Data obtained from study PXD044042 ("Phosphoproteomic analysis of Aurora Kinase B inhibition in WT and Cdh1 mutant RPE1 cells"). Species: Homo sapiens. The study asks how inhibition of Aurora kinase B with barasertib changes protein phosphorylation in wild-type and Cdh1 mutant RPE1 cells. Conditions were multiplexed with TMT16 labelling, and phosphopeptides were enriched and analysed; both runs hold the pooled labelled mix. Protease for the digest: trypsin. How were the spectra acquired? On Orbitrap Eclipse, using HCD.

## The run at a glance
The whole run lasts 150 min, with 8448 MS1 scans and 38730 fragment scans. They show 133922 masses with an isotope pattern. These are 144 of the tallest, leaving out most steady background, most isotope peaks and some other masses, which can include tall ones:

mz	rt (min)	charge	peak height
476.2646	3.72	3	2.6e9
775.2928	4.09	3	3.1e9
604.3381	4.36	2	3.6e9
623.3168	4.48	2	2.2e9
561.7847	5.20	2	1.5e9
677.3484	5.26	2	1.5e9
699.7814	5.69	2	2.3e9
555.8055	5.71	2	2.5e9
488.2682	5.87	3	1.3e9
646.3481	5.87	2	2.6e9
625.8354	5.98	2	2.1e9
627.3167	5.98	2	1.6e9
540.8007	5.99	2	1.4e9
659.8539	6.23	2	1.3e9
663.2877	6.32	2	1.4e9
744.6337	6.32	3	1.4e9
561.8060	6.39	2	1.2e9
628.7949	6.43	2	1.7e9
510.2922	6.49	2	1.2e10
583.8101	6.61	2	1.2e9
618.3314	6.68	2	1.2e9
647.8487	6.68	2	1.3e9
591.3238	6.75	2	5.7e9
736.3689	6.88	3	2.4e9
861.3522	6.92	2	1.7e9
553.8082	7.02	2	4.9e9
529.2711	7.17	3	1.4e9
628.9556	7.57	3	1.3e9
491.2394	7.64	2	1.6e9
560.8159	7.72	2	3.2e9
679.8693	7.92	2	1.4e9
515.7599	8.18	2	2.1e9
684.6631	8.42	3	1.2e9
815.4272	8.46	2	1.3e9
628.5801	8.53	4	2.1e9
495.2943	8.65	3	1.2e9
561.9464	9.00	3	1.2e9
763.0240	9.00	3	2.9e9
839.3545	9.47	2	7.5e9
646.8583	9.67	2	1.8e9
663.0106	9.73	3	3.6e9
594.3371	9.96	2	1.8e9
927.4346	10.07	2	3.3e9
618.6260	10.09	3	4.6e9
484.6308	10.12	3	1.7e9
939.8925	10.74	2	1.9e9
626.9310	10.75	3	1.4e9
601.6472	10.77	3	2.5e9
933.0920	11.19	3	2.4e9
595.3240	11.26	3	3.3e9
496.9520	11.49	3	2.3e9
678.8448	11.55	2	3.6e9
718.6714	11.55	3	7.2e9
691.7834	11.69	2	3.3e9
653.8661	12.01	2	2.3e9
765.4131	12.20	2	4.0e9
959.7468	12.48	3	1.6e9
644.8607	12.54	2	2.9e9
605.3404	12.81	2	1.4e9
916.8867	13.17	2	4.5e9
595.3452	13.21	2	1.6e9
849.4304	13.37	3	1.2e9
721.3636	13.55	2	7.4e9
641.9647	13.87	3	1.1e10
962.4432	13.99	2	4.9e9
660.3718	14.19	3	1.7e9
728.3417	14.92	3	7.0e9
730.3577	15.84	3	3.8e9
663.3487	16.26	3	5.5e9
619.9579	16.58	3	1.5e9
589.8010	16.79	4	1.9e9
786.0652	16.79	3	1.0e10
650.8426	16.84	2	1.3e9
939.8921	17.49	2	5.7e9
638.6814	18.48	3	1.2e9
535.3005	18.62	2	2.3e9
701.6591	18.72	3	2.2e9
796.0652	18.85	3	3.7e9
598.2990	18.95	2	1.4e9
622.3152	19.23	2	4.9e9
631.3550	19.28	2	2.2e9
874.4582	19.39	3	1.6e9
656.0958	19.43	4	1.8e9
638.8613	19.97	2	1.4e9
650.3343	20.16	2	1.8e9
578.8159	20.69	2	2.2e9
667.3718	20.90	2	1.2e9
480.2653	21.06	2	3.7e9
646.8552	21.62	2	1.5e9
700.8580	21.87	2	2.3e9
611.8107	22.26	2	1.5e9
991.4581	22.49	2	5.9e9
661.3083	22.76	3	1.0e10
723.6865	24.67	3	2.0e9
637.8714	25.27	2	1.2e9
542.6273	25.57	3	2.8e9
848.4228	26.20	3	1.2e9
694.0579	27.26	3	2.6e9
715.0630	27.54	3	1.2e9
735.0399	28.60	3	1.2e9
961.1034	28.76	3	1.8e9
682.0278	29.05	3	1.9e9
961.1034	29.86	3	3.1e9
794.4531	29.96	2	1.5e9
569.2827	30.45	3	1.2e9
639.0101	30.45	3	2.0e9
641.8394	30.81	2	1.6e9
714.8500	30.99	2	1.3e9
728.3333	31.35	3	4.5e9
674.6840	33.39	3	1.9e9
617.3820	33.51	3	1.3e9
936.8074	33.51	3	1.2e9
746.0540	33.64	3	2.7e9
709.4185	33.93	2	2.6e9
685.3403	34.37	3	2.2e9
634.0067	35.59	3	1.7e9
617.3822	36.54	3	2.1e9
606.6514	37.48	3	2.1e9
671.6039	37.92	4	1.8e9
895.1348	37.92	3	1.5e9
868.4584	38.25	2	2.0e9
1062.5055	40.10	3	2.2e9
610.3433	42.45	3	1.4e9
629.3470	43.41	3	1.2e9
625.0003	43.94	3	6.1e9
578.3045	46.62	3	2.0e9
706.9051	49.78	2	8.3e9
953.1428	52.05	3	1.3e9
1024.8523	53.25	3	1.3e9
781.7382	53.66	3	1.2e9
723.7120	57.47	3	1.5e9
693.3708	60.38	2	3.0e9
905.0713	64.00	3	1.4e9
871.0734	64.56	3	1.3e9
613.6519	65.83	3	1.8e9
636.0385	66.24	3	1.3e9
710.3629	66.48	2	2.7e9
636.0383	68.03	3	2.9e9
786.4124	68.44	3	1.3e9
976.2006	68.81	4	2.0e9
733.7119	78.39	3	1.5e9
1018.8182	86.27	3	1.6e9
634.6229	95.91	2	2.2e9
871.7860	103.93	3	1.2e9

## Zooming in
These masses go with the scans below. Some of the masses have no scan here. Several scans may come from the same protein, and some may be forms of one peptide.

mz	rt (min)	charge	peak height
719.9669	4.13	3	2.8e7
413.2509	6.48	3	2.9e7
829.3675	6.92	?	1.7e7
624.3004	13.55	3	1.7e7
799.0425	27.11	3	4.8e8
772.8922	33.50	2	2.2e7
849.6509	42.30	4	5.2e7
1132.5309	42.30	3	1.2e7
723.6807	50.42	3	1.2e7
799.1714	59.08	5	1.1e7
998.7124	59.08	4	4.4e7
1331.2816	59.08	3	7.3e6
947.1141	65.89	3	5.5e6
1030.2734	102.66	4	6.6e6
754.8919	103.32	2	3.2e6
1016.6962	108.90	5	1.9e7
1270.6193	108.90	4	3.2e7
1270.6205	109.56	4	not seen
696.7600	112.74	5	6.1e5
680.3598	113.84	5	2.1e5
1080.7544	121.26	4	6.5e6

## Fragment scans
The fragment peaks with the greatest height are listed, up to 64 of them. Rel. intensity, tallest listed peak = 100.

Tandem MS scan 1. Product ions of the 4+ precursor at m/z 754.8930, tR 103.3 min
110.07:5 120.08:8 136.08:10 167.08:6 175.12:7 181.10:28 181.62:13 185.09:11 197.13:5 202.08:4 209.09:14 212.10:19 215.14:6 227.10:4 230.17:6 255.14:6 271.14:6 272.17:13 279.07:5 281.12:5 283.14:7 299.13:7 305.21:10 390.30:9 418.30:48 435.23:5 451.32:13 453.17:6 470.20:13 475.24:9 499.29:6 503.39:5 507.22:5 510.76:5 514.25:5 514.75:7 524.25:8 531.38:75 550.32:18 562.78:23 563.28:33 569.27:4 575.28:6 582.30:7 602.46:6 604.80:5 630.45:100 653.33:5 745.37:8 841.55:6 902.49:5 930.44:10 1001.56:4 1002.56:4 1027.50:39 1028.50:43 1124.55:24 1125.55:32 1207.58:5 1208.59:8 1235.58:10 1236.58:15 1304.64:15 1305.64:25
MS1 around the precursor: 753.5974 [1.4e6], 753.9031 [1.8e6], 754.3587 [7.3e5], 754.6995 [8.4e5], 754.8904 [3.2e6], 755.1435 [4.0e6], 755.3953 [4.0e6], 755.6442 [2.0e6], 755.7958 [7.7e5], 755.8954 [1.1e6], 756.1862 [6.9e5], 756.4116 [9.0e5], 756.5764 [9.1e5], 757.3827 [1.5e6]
Interpreted peaks: y1 +R at 175.12 | y2 +P at 272.17 | y3 +Y at 435.23 | y4 +F at 582.30 | y5 +Y at 745.37 | y7 +GQ at 930.44 | y8 +P at 1027.50 | y8++ at 514.25 | y9 +P at 1124.55 | y9++ at 562.78 | b1 +[+304.2071]-L at 418.30 | b2 +I at 531.38 | b3 +V at 630.45 | b5 +PN at 841.55 | y2-NH3 at 255.14 | y4-NH3++ at 283.14 | y10-H3PO4 at 1207.58 | y11-H3PO4 at 1304.64 | a1 at 390.30 | a2 at 503.39 | a3 at 602.46 | int(VP) at 197.13 | int(NS) at 202.08 | int(PN) at 212.10 | int(IT) at 215.14 | int(NGV) at 271.14 | int(PT[+79.9663]) at 279.07 | int(PNS-H2O) at 281.12 | int(PNS) at 299.13 | int(PNSNG) at 470.20 | int(PNSNGV) at 569.27 | immonium F at 120.08 | immonium Y at 136.08 | whole tag at 305.21 | y8 isotope at 1028.50 | y9 isotope at 1125.55
Call: [+304.2071]-LIVPNSNGVITTTPT[+79.9663]PPGQYFYPR, 0.85; alternatively [+304.2071]-LIVPNSNGVITTT[+79.9663]PTPPGQYFYPR, 0.05
These differ only in where the modification sits.
Protein: Transcription factor JunB (JUNB, P17275)

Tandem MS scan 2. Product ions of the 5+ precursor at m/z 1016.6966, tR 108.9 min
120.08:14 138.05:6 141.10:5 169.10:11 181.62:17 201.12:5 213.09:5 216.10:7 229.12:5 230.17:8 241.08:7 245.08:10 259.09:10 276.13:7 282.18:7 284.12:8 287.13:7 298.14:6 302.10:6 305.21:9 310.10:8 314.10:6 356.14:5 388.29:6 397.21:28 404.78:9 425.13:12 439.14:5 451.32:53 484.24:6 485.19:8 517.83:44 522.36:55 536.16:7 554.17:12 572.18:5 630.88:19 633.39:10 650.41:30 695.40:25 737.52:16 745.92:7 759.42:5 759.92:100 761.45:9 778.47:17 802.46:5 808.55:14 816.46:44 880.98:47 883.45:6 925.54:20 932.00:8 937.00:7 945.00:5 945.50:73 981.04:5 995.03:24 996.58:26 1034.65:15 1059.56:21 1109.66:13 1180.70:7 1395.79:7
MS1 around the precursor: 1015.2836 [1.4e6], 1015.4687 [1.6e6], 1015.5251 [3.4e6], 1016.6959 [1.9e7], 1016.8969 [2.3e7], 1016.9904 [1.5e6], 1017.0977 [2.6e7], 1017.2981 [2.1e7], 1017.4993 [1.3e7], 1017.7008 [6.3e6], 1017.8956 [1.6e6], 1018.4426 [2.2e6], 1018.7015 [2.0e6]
Interpreted peaks: y1 +K[+304.2071] at 451.32 | y2 +A at 522.36 | y3 +Q at 650.41 | y4 +Q at 778.47 | y5 +F at 925.54 | y6 +A at 996.58 | y7 +I at 1109.66 | y8 +A at 1180.70 | y10 +SQ at 1395.79 | b1 +[+304.2071]-K[+304.2071] at 737.52 | b2 +A at 808.55 | b2++ at 404.78 | b4 +PE at 1034.65 | b4++ at 517.83 | b6++ +PE at 630.88 | b7++ +E at 695.40 | b8++ +E at 759.92 | b9++ +I at 816.46 | b10++ +E at 880.98 | b11++ +E at 945.50 | b12++ +V at 995.03 | b13++ +E at 1059.56 | y3-NH3 at 633.39 | y4-NH3 at 761.45 | b11-NH3++ at 937.00 | int(AP-CO) at 141.10 | int(AP) at 169.10 | int(SL) at 201.12 | int(DP) at 213.09 | int(SQ) at 216.10 | int(EV) at 229.12 | int(EE-H2O) at 241.08 | int(ED) at 245.08 | int(EE) at 259.09 | int(FQ) at 276.13 | int(PAL) at 282.18 | int(DPA) at 284.12 | int(SQA) at 287.13 | int(APE) at 298.14 | int(DEG) at 302.10 | int(EPE) at 356.14 | int(DPAL) at 397.21 | int(PALDS) at 484.24 | int(EPEE) at 485.19 | immonium F at 120.08 | whole tag at 305.21
Call: [+304.2071]-K[+304.2071]APEPEEEIEEVEES[+79.9663]EDEGEDPALDSLSQAIAFQQAK[+304.2071], 0.55; alternatively [+304.2071]-K[+304.2071]APEPEEEIEEVEESEDEGEDPALDS[+79.9663]LSQAIAFQQAK[+304.2071], 0.40
These differ only in where the modification sits.
Protein: Zinc finger CCHC-type and RNA-binding motif-containing protein 1 (ZCRB1, Q8TBF4)

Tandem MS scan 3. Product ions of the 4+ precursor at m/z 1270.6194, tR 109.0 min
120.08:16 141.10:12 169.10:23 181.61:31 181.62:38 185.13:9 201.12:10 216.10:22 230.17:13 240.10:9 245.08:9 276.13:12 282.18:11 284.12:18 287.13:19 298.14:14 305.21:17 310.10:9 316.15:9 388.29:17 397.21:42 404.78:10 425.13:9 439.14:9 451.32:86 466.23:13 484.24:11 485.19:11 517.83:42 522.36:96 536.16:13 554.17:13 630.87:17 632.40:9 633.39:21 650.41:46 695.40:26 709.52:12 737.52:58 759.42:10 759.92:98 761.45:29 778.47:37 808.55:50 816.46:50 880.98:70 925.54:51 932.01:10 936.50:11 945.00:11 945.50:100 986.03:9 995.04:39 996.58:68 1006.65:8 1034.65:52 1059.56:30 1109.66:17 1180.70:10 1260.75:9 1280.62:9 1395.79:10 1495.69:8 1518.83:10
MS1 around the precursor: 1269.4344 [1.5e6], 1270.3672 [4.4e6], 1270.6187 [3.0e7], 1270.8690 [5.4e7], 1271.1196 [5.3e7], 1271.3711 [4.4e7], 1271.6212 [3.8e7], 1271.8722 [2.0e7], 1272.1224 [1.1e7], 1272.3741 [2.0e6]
Interpreted peaks: y1 +K[+304.2071] at 451.32 | y2 +A at 522.36 | y3 +Q at 650.41 | y4 +Q at 778.47 | y5 +F at 925.54 | y6 +A at 996.58 | y7 +I at 1109.66 | y8 +A at 1180.70 | y10 +SQ at 1395.79 | b1 +[+304.2071]-K[+304.2071] at 737.52 | b2 +A at 808.55 | b2++ at 404.78 | b4 +PE at 1034.65 | b4++ at 517.83 | b6 +PE at 1260.75 | b6++ at 630.87 | b7++ +E at 695.40 | b8 +E at 1518.83 | b8++ at 759.92 | b9++ +I at 816.46 | b10++ +E at 880.98 | b11++ +E at 945.50 | b12++ +V at 995.04 | b13++ +E at 1059.56 | y3-H2O at 632.40 | y3-NH3 at 633.39 | y4-NH3 at 761.45 | b11-H2O++ at 936.50 | b12-H2O++ at 986.03 | b17-H3PO4++ at 1280.62 | b21-H3PO4++ at 1495.69 | a1 at 709.52 | a4 at 1006.65 | int(AP-CO) at 141.10 | int(AP) at 169.10 | int(AL) at 185.13 | int(SL) at 201.12 | int(SQ) at 216.10 | int(ED) at 245.08 | int(FQ) at 276.13 | int(PAL) at 282.18 | int(DPA) at 284.12 | int(SQA) at 287.13 | int(APE) at 298.14 | int(LDS) at 316.15 | int(DPAL) at 397.21 | int(PALDS) at 484.24 | int(EPEE) at 485.19 | immonium F at 120.08 | whole tag at 305.21
Call: [+304.2071]-K[+304.2071]APEPEEEIEEVEES[+79.9663]EDEGEDPALDSLSQAIAFQQAK[+304.2071], 0.85; alternatively [+304.2071]-K[+304.2071]APEPEEEIEEVEESEDEGEDPALDS[+79.9663]LSQAIAFQQAK[+304.2071], 0.10
These differ only in where the modification sits.
Protein: Zinc finger CCHC-type and RNA-binding motif-containing protein 1 (ZCRB1, Q8TBF4)

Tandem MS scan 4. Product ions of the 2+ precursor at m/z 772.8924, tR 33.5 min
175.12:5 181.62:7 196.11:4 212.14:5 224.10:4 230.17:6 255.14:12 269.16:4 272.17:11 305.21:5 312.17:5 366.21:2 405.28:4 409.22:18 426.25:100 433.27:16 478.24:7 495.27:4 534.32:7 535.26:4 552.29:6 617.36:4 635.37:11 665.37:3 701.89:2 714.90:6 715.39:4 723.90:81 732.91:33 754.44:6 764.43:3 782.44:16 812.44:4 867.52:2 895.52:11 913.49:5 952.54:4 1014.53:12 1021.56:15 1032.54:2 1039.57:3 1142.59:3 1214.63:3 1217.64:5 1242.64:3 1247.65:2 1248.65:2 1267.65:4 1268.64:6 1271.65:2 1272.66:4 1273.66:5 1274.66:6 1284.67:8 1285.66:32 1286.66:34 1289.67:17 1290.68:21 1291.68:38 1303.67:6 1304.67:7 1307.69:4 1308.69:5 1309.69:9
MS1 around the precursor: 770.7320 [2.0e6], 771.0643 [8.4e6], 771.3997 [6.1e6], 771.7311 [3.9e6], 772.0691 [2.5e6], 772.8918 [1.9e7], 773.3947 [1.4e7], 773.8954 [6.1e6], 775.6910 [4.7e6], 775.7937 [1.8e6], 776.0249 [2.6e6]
Interpreted peaks: y1 +R at 175.12 | y2 +P at 272.17 | y4 +PG at 426.25 | b1 +[+304.2071]-Q at 433.27 | b2 +T at 534.32 | b3 +T at 635.37 | b4 +F at 782.44 | b5 +L at 895.52 | b6 +G at 952.54 | y2-NH3 at 255.14 | y3-NH3 at 312.17 | y4-NH3 at 409.22 | y5-H3PO4 at 495.27 | y6-H3PO4 at 552.29 | y7-H3PO4 at 665.37 | y8-H3PO4 at 812.44 | y9-H3PO4 at 913.49 | y10-H3PO4 at 1014.53 | b3-H2O at 617.36 | b4-H2O at 764.43 | b7-H3PO4 at 1021.56 | a1 at 405.28 | a4 at 754.44 | a5 at 867.52 | precursor-H3PO4++ at 723.90 | whole tag at 305.21
Call: [+304.2071]-QTTFLGS[+79.9663]PGPR, 0.99
Protein: Oxysterol-binding protein-related protein 5 (OSBPL5, Q9H0X9)

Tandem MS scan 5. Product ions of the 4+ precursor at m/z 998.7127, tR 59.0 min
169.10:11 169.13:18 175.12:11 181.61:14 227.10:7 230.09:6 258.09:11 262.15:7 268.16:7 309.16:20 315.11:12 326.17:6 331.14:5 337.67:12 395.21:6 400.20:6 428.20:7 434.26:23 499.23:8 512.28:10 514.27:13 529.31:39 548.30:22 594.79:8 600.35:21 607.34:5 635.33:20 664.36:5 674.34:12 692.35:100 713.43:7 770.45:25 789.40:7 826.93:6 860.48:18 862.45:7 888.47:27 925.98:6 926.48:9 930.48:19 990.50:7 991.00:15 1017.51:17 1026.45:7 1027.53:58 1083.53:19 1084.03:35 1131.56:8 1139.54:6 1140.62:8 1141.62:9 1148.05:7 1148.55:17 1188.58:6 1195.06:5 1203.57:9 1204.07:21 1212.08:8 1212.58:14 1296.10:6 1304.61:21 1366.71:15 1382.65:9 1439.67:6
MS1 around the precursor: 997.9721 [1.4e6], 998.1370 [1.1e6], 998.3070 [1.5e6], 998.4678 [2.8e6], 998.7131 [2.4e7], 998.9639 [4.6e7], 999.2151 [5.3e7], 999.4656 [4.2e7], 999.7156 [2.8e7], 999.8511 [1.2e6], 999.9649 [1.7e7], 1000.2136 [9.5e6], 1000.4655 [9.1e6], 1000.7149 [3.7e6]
Interpreted peaks: y1 +R at 175.12 | y2 +S at 262.15 | y5 +PAV at 529.31 | y6 +A at 600.35 | y7 +L at 713.43 | y8 +G at 770.45 | y9 +C[+57.0215] at 930.48 | y10 +P at 1027.53 | y10++ at 514.27 | y11 +L at 1140.62 | y13 +PE at 1366.71 | y17++ at 925.98 | y18++ +E at 990.50 | y20++ +GE at 1083.53 | y21++ +E at 1148.05 | y22++ +Q at 1212.08 | b1 +[+304.2071]-E at 434.26 | b2 +N at 548.30 | b3 +S at 635.33 | b4 +G at 692.35 | b5 +P at 789.40 | b6 +V at 888.47 | b7 +E at 1017.51 | b8 +N at 1131.56 | b9 +G at 1188.58 | y5-NH3 at 512.28 | y21-NH3++ at 1139.54 | y22-NH3++ at 1203.57 | b4-H2O at 674.34 | a3 at 607.34 | a4 at 664.36 | a6 at 860.48 | int(AP) at 169.10 | int(EP) at 227.10 | int(PC[+57.0215]-CO) at 230.09 | int(PC[+57.0215]) at 258.09 | int(PAV) at 268.16 | int(PC[+57.0215]G) at 315.11 | int(PVE) at 326.17 | int(C[+57.0215]GL) at 331.14 | int(LPC[+57.0215]G) at 428.20 | int(PC[+57.0215]GLA) at 499.23 | y17++ isotope at 926.48 | y18++ isotope at 991.00 | y20++ isotope at 1084.03 | y11 isotope at 1141.62 | y21++ isotope at 1148.55 | y22-NH3++ isotope at 1204.07 | y22++ isotope at 1212.58
Call: [+304.2071]-ENSGPVENGVS[+79.9663]DQEGEEQAREPELPC[+57.0215]GLAPAVSR, 0.99
Protein: Gem-associated protein 5 (GEMIN5, Q8TEQ6)

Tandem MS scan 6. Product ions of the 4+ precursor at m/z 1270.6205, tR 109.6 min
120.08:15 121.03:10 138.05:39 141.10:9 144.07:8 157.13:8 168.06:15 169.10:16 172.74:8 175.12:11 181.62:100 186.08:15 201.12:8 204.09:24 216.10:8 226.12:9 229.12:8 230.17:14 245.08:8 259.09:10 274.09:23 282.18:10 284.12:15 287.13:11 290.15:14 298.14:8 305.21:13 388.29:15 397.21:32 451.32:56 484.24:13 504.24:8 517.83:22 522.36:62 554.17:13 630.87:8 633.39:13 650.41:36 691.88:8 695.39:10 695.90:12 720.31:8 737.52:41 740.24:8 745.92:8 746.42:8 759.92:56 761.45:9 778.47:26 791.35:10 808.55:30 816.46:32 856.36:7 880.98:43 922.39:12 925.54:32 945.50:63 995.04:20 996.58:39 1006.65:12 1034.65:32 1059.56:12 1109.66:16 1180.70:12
Interpreted peaks: y1 +K[+304.2071] at 451.32 | y2 +A at 522.36 | y3 +Q at 650.41 | y4 +Q at 778.47 | y5 +F at 925.54 | y6 +A at 996.58 | y7 +I at 1109.66 | y8 +A at 1180.70 | b1 +[+304.2071]-K[+304.2071] at 737.52 | b2 +A at 808.55 | b4 +PE at 1034.65 | b4++ at 517.83 | b6++ +PE at 630.87 | b7++ +E at 695.39 | b8++ +E at 759.92 | b9++ +I at 816.46 | b10++ +E at 880.98 | b11++ +E at 945.50 | b12++ +V at 995.04 | b13++ +E at 1059.56 | y3-NH3 at 633.39 | y4-NH3 at 761.45 | y11-NH3++ at 746.42 | a4 at 1006.65 | int(AP-CO) at 141.10 | int(AP) at 169.10 | int(SL) at 201.12 | int(SQ) at 216.10 | int(EV) at 229.12 | int(ED) at 245.08 | int(EE) at 259.09 | int(PAL) at 282.18 | int(DPA) at 284.12 | int(SQA) at 287.13 | int(APE) at 298.14 | int(DPAL) at 397.21 | int(PALDS) at 484.24 | immonium F at 120.08 | whole tag at 305.21 | b7++ isotope at 695.90
Call: [+304.2071]-K[+304.2071]APEPEEEIEEVEES[+79.9663]EDEGEDPALDSLSQAIAFQQAK[+304.2071], 0.40; alternatively [+304.2071]-K[+304.2071]APEPEEEIEEVEESEDEGEDPALDSLS[+79.9663]QAIAFQQAK[+304.2071], 0.35; alternatively [+304.2071]-K[+304.2071]APEPEEEIEEVEESEDEGEDPALDS[+79.9663]LSQAIAFQQAK[+304.2071], 0.25
These differ only in where the modification sits.
Protein: Zinc finger CCHC-type and RNA-binding motif-containing protein 1 (ZCRB1, Q8TBF4)

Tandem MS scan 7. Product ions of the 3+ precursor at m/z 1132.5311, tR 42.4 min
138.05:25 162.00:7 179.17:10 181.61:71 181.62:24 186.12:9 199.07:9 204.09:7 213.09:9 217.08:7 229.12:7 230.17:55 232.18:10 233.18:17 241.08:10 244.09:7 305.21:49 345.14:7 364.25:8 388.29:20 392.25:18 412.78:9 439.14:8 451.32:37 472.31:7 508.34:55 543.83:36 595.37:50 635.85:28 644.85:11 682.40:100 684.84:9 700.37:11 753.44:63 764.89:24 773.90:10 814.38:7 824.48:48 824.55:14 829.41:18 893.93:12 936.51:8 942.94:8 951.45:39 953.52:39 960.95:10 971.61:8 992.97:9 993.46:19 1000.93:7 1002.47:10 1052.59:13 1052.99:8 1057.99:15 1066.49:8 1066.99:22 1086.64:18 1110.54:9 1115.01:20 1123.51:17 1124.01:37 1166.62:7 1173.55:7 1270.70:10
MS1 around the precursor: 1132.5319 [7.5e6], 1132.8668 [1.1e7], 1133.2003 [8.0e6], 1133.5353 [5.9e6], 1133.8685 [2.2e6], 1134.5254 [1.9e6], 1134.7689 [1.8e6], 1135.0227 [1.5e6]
Interpreted peaks: y1 +K[+304.2071] at 451.32 | y2 +G at 508.34 | y3 +S at 595.37 | y4 +S at 682.40 | y5 +A at 753.44 | y6 +A at 824.48 | y7 +E at 953.52 | y8 +V at 1052.59 | y9 +N at 1166.62 | b1 +[+304.2071]-S at 392.25 | b2 +K[+304.2071] at 824.55 | b2++ at 412.78 | b3 +F at 971.61 | b4 +D at 1086.64 | b4++ at 543.83 | b6++ +S[+79.9663]D at 684.84 | b6-H3PO4 at 1270.70 | b6-H3PO4++ at 635.85 | b7-H3PO4++ at 700.37 | b8-H3PO4++ at 764.89 | b9-H3PO4++ at 829.41 | b10-H3PO4++ at 893.93 | b11-H3PO4++ at 951.45 | b13-H3PO4++ at 1066.49 | b14-H3PO4++ at 1123.51 | a1 at 364.25 | int(DT-H2O) at 199.07 | int(DT) at 217.08 | int(VE) at 229.12 | int(EN) at 244.09 | int(TEN) at 345.14 | whole tag at 305.21 | b14-H3PO4++ isotope at 1124.01
Call: [+304.2071]-SK[+304.2071]FDS[+79.9663]DEEEEDTENVEAASSGK[+304.2071], 0.99
Protein: Arginine/serine-rich protein PNISR (PNISR, Q8TF01)

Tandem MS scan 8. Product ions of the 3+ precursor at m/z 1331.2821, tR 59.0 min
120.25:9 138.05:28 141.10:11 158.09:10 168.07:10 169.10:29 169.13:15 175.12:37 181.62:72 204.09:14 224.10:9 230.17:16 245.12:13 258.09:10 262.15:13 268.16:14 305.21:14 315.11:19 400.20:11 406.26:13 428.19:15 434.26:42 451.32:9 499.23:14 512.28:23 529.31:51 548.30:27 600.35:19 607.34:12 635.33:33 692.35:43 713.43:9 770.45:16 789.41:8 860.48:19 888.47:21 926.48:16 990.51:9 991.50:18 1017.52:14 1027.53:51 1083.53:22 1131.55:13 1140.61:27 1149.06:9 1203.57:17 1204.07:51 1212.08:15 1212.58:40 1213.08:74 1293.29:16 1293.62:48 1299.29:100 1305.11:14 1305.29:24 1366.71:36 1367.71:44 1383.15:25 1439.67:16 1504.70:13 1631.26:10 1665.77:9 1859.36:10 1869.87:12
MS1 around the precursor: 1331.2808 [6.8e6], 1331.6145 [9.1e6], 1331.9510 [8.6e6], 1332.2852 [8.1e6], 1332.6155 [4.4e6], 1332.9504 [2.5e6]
Same neutral mass as scan 5, in a different charge state and at about the same time. Recurring here: that scan's y7, y8, y10, y11, y13, y18++, y20++ and y22++.
Interpreted peaks: y1 +R at 175.12 | y2 +S at 262.15 | y5 +PAV at 529.31 | y6 +A at 600.35 | y7 +L at 713.43 | y8 +G at 770.45 | y10 +PC[+57.0215] at 1027.53 | y11 +L at 1140.61 | y13 +PE at 1366.71 | y18++ at 990.51 | y20++ +GE at 1083.53 | y22++ +QE at 1212.08 | b1 +[+304.2071]-E at 434.26 | b2 +N at 548.30 | b3 +S at 635.33 | b4 +G at 692.35 | b5 +P at 789.41 | b6 +V at 888.47 | b7 +E at 1017.52 | b8 +N at 1131.55 | y1-NH3 at 158.09 | y2-NH3 at 245.12 | y5-NH3 at 512.28 | y22-NH3++ at 1203.57 | a1 at 406.26 | a3 at 607.34 | a6 at 860.48 | int(AP-CO) at 141.10 | int(AP) at 169.10 | int(PC[+57.0215]) at 258.09 | int(PAV) at 268.16 | int(PC[+57.0215]G) at 315.11 | int(LPC[+57.0215]G) at 428.19 | int(PC[+57.0215]GLA) at 499.23 | whole tag at 305.21 | y22++ isotope at 1212.58 | y22++ 2nd isotope at 1213.08 | y13 isotope at 1367.71
Call: [+304.2071]-ENSGPVENGVS[+79.9663]DQEGEEQAREPELPC[+57.0215]GLAPAVSR, 0.99
Protein: Gem-associated protein 5 (GEMIN5, Q8TEQ6)

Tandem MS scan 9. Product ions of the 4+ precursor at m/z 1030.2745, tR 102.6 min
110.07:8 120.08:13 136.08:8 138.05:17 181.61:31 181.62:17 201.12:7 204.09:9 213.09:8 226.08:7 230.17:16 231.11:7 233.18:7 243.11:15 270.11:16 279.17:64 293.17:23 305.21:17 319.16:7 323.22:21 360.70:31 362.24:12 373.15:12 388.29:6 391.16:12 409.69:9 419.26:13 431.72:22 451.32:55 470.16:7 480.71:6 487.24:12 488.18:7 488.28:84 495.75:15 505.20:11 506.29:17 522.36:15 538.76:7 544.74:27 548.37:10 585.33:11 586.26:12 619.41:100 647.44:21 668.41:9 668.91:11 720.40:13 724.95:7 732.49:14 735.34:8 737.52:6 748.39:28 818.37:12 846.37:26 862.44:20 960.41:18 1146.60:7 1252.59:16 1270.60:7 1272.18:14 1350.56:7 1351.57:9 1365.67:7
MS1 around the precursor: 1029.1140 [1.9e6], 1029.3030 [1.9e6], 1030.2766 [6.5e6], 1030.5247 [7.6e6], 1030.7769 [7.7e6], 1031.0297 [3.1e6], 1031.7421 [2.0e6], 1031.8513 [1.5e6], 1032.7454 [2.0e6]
Interpreted peaks: y1 +K[+304.2071] at 451.32 | b1 +[+304.2071]-G at 362.24 | b2 +G at 419.26 | b9 at 862.44 | immonium H at 110.07 | immonium F at 120.08 | whole tag at 305.21
Call: [+304.2071]-GGGSGGGAGGAGGGVTEEQ[+0.9840]EGFADGFVK[+304.2071]ALDDLHK[+304.2071], 0.45; alternatively [+304.2071]-GGGSGGGAGGAGGGVTEEQEGFADGFVK[+304.2071]ALDDLHK[+304.2071] picked at isotope +1, 0.10
The extra dalton could be deamidation or an isotope peak.
Protein: Transcription factor JunB (JUNB, P17275), if the peptide is right

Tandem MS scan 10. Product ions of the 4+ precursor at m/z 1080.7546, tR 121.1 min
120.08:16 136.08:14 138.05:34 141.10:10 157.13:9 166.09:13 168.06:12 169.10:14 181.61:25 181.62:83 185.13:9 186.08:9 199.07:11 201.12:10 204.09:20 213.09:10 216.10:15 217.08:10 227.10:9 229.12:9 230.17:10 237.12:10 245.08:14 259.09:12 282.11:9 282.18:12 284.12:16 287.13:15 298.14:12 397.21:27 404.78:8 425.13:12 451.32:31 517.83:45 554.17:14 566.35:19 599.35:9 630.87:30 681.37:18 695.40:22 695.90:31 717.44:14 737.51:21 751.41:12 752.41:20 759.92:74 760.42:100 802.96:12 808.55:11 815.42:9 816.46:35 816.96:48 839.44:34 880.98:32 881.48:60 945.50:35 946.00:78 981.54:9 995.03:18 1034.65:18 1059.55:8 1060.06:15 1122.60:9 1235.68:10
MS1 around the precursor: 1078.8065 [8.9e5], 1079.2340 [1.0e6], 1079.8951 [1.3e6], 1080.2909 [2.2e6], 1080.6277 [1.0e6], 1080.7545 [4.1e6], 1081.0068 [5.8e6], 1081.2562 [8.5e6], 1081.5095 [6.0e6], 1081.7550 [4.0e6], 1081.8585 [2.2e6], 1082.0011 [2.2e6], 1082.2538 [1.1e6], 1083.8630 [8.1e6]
Interpreted peaks: y1 +F at 166.09 | y2 +A at 237.12 | b1 +[+304.2071]-K[+304.2071] at 737.51 | b2 +A at 808.55 | b2++ at 404.78 | b4 +PE at 1034.65 | b4++ at 517.83 | b6++ +PE at 630.87 | b7++ +E at 695.40 | b8++ +E at 759.92 | b9++ +I at 816.46 | b10++ +E at 880.98 | b11++ +E at 945.50 | b12++ +V at 995.03 | b13++ +E at 1059.55 | int(PAL) at 282.18 | int(DPA) at 284.12 | int(APE) at 298.14 | int(DPAL) at 397.21 | immonium F at 120.08 | b7++ isotope at 695.90 | b8++ isotope at 760.42 | b9++ isotope at 816.96 | b10++ isotope at 881.48 | b11++ isotope at 946.00 | b13++ isotope at 1060.06
Call: [+304.2071]-K[+304.2071]APEPEEEIEEVEESEDEGEDPALDSLS[+79.9663]QAIAF, 0.30; alternatively [+304.2071]-K[+304.2071]APEPEEEIEEVEES[+79.9663]EDEGEDPALDSLSQAIAF, 0.30; alternatively [+304.2071]-K[+304.2071]APEPEEEIEEVEESEDEGEDPALDS[+79.9663]LSQAIAF, 0.30
These differ only in where the modification sits.
Protein: Zinc finger CCHC-type and RNA-binding motif-containing protein 1 (ZCRB1, Q8TBF4)

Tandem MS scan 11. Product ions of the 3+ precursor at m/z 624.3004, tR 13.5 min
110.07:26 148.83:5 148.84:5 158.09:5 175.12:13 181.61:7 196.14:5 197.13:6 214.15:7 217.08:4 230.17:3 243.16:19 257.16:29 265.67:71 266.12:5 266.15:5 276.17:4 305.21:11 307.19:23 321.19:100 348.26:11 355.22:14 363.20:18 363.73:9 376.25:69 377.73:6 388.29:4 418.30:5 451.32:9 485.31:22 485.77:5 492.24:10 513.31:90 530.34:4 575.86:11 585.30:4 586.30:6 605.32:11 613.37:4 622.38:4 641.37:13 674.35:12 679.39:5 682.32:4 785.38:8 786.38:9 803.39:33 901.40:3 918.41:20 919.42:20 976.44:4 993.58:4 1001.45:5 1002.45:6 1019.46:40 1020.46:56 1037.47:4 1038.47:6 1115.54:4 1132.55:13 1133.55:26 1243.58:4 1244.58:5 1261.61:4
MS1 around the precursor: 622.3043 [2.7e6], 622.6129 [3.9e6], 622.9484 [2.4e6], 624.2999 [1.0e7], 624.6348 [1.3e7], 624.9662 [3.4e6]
Interpreted peaks: y1 +R at 175.12 | y2 +T at 276.17 | y3 +S at 363.20 | y4 +E at 492.24 | y5 +L at 605.32 | b1 +[+304.2071]-A at 376.25 | b2 +H at 513.31 | b2++ at 257.16 | b3 +Q at 641.37 | b3++ at 321.19 | b4++ +I at 377.73 | b6++ +TD at 485.77 | y1-NH3 at 158.09 | y6-H3PO4 at 674.35 | y7-H3PO4 at 803.39 | y8-H3PO4 at 918.41 | y9-H3PO4 at 1019.46 | y10-H3PO4 at 1132.55 | a1 at 348.26 | a2 at 485.31 | a3 at 613.37 | int(TD) at 217.08 | int(HQ) at 266.12 | immonium H at 110.07 | whole tag at 305.21 | y8-H3PO4 isotope at 919.42
Call: [+304.2071]-AHQITDES[+79.9663]LESTR, 0.99
Protein: Synaptosomal-associated protein 23 (SNAP23, O00161)

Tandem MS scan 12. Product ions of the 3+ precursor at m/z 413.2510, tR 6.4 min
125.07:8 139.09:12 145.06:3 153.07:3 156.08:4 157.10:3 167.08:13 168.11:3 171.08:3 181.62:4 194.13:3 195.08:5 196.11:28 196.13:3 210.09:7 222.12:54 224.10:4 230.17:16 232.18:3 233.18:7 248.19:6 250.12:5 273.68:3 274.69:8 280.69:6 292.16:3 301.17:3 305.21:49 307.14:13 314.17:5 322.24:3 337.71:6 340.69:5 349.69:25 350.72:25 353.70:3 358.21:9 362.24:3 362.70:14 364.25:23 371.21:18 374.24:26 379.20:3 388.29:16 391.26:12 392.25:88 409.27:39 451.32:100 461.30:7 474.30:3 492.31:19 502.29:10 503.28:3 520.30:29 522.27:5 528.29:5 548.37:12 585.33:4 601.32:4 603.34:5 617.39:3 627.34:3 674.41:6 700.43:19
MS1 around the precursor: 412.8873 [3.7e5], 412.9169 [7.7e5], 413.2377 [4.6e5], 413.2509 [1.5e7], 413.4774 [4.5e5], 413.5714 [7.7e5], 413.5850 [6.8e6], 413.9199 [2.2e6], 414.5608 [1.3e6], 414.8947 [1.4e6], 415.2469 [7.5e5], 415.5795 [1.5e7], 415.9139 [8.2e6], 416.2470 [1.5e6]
Interpreted peaks: y1 +K[+304.2071] at 451.32 | y2 +P at 548.37 | y2++ at 274.69 | b1 +[+304.2071]-S at 392.25 | b4 +GGP at 603.34 | y3-H2O at 617.39 | b4-H2O at 585.33 | a1 at 364.25 | whole tag at 305.21
Call: [+304.2071]-SGGPSPK[+304.2071], 0.90
Protein: RNA binding motif protein, X-linked-like-1 (RBMXL1, Q96E39)

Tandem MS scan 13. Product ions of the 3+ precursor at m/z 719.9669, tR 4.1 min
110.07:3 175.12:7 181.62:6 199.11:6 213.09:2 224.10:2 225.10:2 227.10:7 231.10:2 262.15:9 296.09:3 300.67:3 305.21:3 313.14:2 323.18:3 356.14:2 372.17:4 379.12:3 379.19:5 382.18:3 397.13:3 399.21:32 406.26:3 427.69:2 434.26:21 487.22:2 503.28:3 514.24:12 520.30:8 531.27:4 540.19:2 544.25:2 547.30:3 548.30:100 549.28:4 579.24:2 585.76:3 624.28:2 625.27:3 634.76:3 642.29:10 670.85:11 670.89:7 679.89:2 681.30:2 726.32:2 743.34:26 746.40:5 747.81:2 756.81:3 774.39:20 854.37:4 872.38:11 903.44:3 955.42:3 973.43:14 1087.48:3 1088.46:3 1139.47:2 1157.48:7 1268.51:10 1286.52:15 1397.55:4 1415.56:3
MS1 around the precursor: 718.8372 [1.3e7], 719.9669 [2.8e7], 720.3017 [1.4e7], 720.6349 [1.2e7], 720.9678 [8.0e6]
Interpreted peaks: y1 +R at 175.12 | y2 +S at 262.15 | y3 +H at 399.21 | y4 +D at 514.24 | y5 +Q at 642.29 | y6 +T at 743.34 | y6++ at 372.17 | y7 +E at 872.38 | y8 +T at 973.43 | y8++ at 487.22 | y9 +D at 1088.46 | b1 +[+304.2071]-E at 434.26 | b2 +N at 548.30 | b4 +PE at 774.39 | b5 +E at 903.44 | b9 at 1415.56 | y3-NH3 at 382.18 | y5-H2O at 624.28 | y5-NH3 at 625.27 | y5-NH3++ at 313.14 | y6-NH3 at 726.32 | y7-H2O at 854.37 | y7-H2O++ at 427.69 | y8-H2O at 955.42 | y10-H3PO4 at 1157.48 | y10-H3PO4++ at 579.24 | y13-H3PO4++ at 756.81 | b2-NH3 at 531.27 | b7-H3PO4 at 1087.48 | b9-H2O at 1397.55 | a1 at 406.26 | a2 at 520.30 | a4 at 746.40 | int(PE-CO) at 199.11 | int(TE-H2O) at 213.09 | int(HS) at 225.10 | int(PE) at 227.10 | int(TE) at 231.10 | int(PEE) at 356.14 | immonium H at 110.07 | whole tag at 305.21
Call: [+304.2071]-ENPEES[+79.9663]DTETQDHSR, 0.99
Protein: Oxysterol-binding protein-related protein 5 (OSBPL5, Q9H0X9)

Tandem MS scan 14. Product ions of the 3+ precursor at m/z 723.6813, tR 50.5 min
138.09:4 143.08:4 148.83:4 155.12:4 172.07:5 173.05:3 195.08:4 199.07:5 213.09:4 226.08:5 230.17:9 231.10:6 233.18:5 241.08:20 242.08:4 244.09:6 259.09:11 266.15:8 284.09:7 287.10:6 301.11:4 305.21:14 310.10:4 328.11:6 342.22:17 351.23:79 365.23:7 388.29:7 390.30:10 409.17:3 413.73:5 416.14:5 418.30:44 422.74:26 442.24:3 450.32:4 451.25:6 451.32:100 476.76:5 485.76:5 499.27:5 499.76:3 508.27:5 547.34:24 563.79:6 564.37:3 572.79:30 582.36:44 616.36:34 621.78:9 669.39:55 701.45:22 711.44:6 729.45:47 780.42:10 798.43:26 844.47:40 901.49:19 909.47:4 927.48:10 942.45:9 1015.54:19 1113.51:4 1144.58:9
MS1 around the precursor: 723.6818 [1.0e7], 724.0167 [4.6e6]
Interpreted peaks: y1 +K[+304.2071] at 451.32 | y2 +M at 582.36 | y3 +S at 669.39 | y4 +E at 798.43 | y5 +E at 927.48 | b1 +[+304.2071]-L at 418.30 | b2 +E at 547.34 | b5 +S[+79.9663]ID at 942.45 | b7 +GN at 1113.51 | y4-H2O at 780.42 | y5-H2O at 909.47 | b3-H3PO4 at 616.36 | b4-H3PO4 at 729.45 | b5-H3PO4 at 844.47 | b6-H3PO4 at 901.49 | b7-H3PO4 at 1015.54 | b8-H3PO4 at 1144.58 | a1 at 390.30 | int(GN) at 172.07 | int(DG) at 173.05 | int(NE-H2O) at 226.08 | int(EE-CO) at 231.10 | int(EE-H2O) at 241.08 | int(NE) at 244.09 | int(EE) at 259.09 | int(DGN) at 287.10 | int(GNE) at 301.11 | int(DGNE) at 416.14 | whole tag at 305.21
Call: [+304.2071]-LES[+79.9663]IDGNEEESMK[+304.2071], 0.99
Protein: Gem-associated protein 5 (GEMIN5, Q8TEQ6)

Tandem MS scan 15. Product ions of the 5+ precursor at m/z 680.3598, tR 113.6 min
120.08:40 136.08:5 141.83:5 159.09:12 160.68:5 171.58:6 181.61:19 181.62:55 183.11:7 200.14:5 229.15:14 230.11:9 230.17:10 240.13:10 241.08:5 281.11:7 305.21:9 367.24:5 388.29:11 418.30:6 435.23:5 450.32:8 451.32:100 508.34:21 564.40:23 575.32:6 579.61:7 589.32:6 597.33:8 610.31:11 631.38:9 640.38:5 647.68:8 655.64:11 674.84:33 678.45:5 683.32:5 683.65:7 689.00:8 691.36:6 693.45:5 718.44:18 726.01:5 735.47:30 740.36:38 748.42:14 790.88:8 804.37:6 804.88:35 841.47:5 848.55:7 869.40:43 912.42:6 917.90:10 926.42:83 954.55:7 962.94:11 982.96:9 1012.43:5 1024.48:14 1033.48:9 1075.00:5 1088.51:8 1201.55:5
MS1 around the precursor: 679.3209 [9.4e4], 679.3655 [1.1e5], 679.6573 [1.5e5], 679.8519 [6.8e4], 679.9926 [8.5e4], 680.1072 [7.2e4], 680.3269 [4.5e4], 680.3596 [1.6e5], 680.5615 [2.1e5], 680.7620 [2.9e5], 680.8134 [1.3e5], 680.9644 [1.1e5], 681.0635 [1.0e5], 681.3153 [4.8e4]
Interpreted peaks: y1 +K[+304.2071] at 451.32 | y2 +L at 564.40 | y3 +N at 678.45 | y4 +G at 735.47 | y5 +L at 848.55 | b1 +[+304.2071]-I at 418.30 | b4 +TND at 748.42 | b8++ at 610.31 | b9++ +E at 674.84 | b10++ +M at 740.36 | b11++ +E at 804.88 | b12++ +E at 869.40 | b13++ +N at 926.42 | b14++ +L at 982.96 | b15++ +T at 1033.48 | y4-NH3 at 718.44 | b13-NH3++ at 917.90 | b15-H2O++ at 1024.48 | b16-H2O++ at 1088.51 | int(TQ) at 230.11 | whole tag at 305.21
Call: [+304.2071]-ITNDAREDEMEENLTQVGSILGNLK[+304.2071], 0.99
Protein: Synaptosomal-associated protein 23 (SNAP23, O00161)

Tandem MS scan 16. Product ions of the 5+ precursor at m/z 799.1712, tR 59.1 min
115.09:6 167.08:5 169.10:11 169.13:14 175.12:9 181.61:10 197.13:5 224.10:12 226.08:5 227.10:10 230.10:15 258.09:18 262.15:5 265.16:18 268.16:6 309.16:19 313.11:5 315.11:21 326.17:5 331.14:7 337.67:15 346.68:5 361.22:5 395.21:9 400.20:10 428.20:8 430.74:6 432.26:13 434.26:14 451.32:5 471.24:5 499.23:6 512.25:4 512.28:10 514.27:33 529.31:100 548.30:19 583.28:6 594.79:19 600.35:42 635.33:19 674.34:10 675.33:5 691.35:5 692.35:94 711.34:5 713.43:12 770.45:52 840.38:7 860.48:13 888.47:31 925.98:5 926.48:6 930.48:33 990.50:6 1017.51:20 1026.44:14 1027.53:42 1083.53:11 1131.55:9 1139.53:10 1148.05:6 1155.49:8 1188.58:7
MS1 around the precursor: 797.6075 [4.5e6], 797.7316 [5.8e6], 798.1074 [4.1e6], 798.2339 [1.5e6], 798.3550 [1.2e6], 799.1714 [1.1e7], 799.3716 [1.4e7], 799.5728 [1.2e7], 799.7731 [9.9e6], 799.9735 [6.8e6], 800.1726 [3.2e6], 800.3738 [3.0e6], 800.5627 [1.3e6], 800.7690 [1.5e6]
The same neutral mass as scan 5, at another charge and at about the same time. Shared peaks include scan 5's y8, y9, y10, y10++, y17++, y18++, y20++ and y21++.
Interpreted peaks: y1 +R at 175.12 | y2 +S at 262.15 | y3 +V at 361.22 | y4 +A at 432.26 | y5 +P at 529.31 | y5++ at 265.16 | y6 +A at 600.35 | y7 +L at 713.43 | y8 +G at 770.45 | y9 +C[+57.0215] at 930.48 | y10 +P at 1027.53 | y10++ at 514.27 | y17++ at 925.98 | y18++ +E at 990.50 | y20++ +GE at 1083.53 | y21++ +E at 1148.05 | b1 +[+304.2071]-E at 434.26 | b2 +N at 548.30 | b3 +S at 635.33 | b4 +G at 692.35 | b6 +PV at 888.47 | b7 +E at 1017.51 | b8 +N at 1131.55 | b9 +G at 1188.58 | y5-NH3 at 512.28 | y21-NH3++ at 1139.53 | b4-H2O at 674.34 | b4-NH3 at 675.33 | a6 at 860.48 | int(AP) at 169.10 | int(PV-CO) at 169.13 | int(PV) at 197.13 | int(EP) at 227.10 | int(PC[+57.0215]-CO) at 230.10 | int(PC[+57.0215]) at 258.09 | int(PAV) at 268.16 | int(PC[+57.0215]G) at 315.11 | int(PVE) at 326.17 | int(C[+57.0215]GL) at 331.14 | int(LPC[+57.0215]G) at 428.20 | int(PC[+57.0215]GLA) at 499.23 | int(REPE) at 512.25 | y17++ isotope at 926.48
Call: [+304.2071]-ENSGPVENGVS[+79.9663]DQEGEEQAREPELPC[+57.0215]GLAPAVSR, 0.99
Protein: Gem-associated protein 5 (GEMIN5, Q8TEQ6)

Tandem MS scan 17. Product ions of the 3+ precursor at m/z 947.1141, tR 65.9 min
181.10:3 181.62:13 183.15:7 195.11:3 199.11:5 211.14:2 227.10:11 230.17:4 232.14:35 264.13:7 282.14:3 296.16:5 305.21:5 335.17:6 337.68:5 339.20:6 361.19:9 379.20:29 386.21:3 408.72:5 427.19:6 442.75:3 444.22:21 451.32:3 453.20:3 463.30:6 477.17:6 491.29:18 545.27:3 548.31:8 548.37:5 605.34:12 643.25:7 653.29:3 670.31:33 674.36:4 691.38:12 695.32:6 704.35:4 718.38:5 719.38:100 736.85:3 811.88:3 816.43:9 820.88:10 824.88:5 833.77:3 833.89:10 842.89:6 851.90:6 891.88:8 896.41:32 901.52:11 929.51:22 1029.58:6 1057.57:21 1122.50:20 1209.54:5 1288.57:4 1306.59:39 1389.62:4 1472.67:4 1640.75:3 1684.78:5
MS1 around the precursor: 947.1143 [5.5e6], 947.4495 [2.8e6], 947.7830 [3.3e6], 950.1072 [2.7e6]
Interpreted peaks: y2 +GR at 232.14 | y4 +PD at 444.22 | y6 +PE at 670.31 | y8 +PE at 896.41 | y10 +PE at 1122.50 | y11 +S at 1209.54 | y12 +P at 1306.59 | y16++ at 891.88 | b1 +[+304.2071]-W at 491.29 | b2 +G at 548.31 | b3 +G at 605.34 | b4 +N at 719.38 | b5 +P at 816.43 | b6 +L at 929.51 | b7 +Q at 1057.57 | y4-NH3 at 427.19 | y6-NH3 at 653.29 | y12-H2O at 1288.57 | y13-H3PO4 at 1389.62 | y13-H3PO4++ at 695.32 | y16-H3PO4 at 1684.78 | y16-H3PO4++ at 842.89 | a1 at 463.30 | a4 at 691.38 | a6 at 901.52 | a7 at 1029.58 | int(PT-H2O) at 181.10 | int(PL-CO) at 183.15 | int(PP) at 195.11 | int(PT) at 199.11 | int(PL) at 211.14 | int(PE) at 227.10 | int(PSP-H2O) at 264.13 | int(PSP) at 282.14 | int(PPT) at 296.16 | int(PLQ) at 339.20 | int(PEPE) at 453.20 | int(PPTT[+79.9663]) at 477.17 | whole tag at 305.21
Call: [+304.2071]-WGGNPLQPPTT[+79.9663]PSPEPEPEPDGR, 0.98
Protein: Protein-glutamine gamma-glutamyltransferase K (TGM1, P22735)

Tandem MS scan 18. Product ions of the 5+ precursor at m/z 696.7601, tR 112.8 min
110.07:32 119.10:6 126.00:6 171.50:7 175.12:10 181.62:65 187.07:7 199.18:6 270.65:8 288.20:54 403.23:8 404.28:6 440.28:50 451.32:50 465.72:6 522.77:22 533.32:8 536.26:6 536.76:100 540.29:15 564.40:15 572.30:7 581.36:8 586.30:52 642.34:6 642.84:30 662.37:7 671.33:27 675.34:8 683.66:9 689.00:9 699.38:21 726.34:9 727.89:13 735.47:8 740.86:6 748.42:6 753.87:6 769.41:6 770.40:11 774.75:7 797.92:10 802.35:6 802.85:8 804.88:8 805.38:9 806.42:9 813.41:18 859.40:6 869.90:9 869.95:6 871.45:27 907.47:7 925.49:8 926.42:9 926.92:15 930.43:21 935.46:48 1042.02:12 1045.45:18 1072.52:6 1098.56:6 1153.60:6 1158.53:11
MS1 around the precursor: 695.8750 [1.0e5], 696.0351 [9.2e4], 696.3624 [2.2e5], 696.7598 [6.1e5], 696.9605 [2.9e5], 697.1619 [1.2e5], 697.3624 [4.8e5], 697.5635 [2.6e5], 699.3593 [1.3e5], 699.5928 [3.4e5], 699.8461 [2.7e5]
Interpreted peaks: y1 +K[+304.2071] at 451.32 | y2 +L at 564.40 | y4 +GN at 735.47 | b4 at 748.42 | b11++ at 804.88 | b13++ +EN at 926.42 | b11++ isotope at 805.38 | b13++ isotope at 926.92
Call: [+304.2071]-ITNDAREDEMEENLTQVGS[+79.9663]ILGNLK[+304.2071] picked at isotope +2, 0.35; alternatively [+304.2071]-ITNDAREDEMEENLT[+79.9663]QVGSILGNLK[+304.2071] picked at isotope +2, 0.20
These differ only in where the modification sits.
Protein: Synaptosomal-associated protein 23 (SNAP23, O00161), if the peptide is right

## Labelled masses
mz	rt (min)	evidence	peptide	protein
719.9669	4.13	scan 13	[+304.2071]-ENPEES[+79.9663]DTETQDHSR	OSBPL5
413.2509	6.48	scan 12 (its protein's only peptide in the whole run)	[+304.2071]-SGGPSPK[+304.2071]	RBMXL1 (rests on one peptide)
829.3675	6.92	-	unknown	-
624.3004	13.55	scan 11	[+304.2071]-AHQITDES[+79.9663]LESTR	SNAP23
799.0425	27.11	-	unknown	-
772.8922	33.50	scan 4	[+304.2071]-QTTFLGS[+79.9663]PGPR	OSBPL5
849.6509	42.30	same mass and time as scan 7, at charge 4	[+304.2071]-SK[+304.2071]FDS[+79.9663]DEEEEDTENVEAASSGK[+304.2071]	PNISR
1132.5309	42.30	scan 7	[+304.2071]-SK[+304.2071]FDS[+79.9663]DEEEEDTENVEAASSGK[+304.2071]	PNISR
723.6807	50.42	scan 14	[+304.2071]-LES[+79.9663]IDGNEEESMK[+304.2071]	GEMIN5
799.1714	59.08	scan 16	[+304.2071]-ENSGPVENGVS[+79.9663]DQEGEEQAREPELPC[+57.0215]GLAPAVSR	GEMIN5
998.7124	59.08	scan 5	[+304.2071]-ENSGPVENGVS[+79.9663]DQEGEEQAREPELPC[+57.0215]GLAPAVSR	GEMIN5
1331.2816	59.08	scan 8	[+304.2071]-ENSGPVENGVS[+79.9663]DQEGEEQAREPELPC[+57.0215]GLAPAVSR	GEMIN5
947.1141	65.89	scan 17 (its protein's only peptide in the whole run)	[+304.2071]-WGGNPLQPPTT[+79.9663]PSPEPEPEPDGR	TGM1 (rests on one peptide)
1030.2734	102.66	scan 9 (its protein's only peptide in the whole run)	[+304.2071]-GGGSGGGAGGAGGGVTEEQ[+0.9840]EGFADGFVK[+304.2071]ALDDLHK[+304.2071] (only a guess)	JUNB, if the peptide is right (rests on one peptide)
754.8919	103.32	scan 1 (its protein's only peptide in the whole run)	[+304.2071]-LIVPNSNGVITTTPT[+79.9663]PPGQYFYPR (site uncertain)	JUNB (rests on one peptide)
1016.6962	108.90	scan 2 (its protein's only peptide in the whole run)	[+304.2071]-K[+304.2071]APEPEEEIEEVEES[+79.9663]EDEGEDPALDSLSQAIAFQQAK[+304.2071] (site uncertain)	ZCRB1 (rests on one peptide)
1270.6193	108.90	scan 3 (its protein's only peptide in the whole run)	[+304.2071]-K[+304.2071]APEPEEEIEEVEES[+79.9663]EDEGEDPALDSLSQAIAFQQAK[+304.2071] (site uncertain)	ZCRB1 (rests on one peptide)
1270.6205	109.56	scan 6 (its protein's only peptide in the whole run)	[+304.2071]-K[+304.2071]APEPEEEIEEVEES[+79.9663]EDEGEDPALDSLSQAIAFQQAK[+304.2071] (site uncertain)	ZCRB1 (rests on one peptide)
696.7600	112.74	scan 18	[+304.2071]-ITNDAREDEMEENLTQVGS[+79.9663]ILGNLK[+304.2071] picked at isotope +2 (only a guess)	SNAP23, if the peptide is right
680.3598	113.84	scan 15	[+304.2071]-ITNDAREDEMEENLTQVGSILGNLK[+304.2071]	SNAP23
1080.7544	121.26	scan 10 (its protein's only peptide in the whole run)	[+304.2071]-K[+304.2071]APEPEEEIEEVEESEDEGEDPALDSLS[+79.9663]QAIAF (site uncertain)	ZCRB1 (rests on one peptide)

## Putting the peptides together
- Scans 2, 3, 6 and 10: 2 peptides of Zinc finger CCHC-type and RNA-binding motif-containing protein 1 (ZCRB1, Q8TBF4). These scans cover residues 141-177 of its 217 residues.
- Scans 4 and 13: 2 peptides of Oxysterol-binding protein-related protein 5 (OSBPL5, Q9H0X9). These scans cover residues 307-321 and 741-751 of its 879 residues.
- Scans 5, 8, 14 and 16: 2 peptides of Gem-associated protein 5 (GEMIN5, Q8TEQ6). These scans cover residues 755-801 of its 1508 residues.
- Scans 11 and 15: 2 peptides of Synaptosomal-associated protein 23 (SNAP23, O00161). These scans cover residues 13-25 and 143-167 of its 211 residues. Scan 18 may belong here too.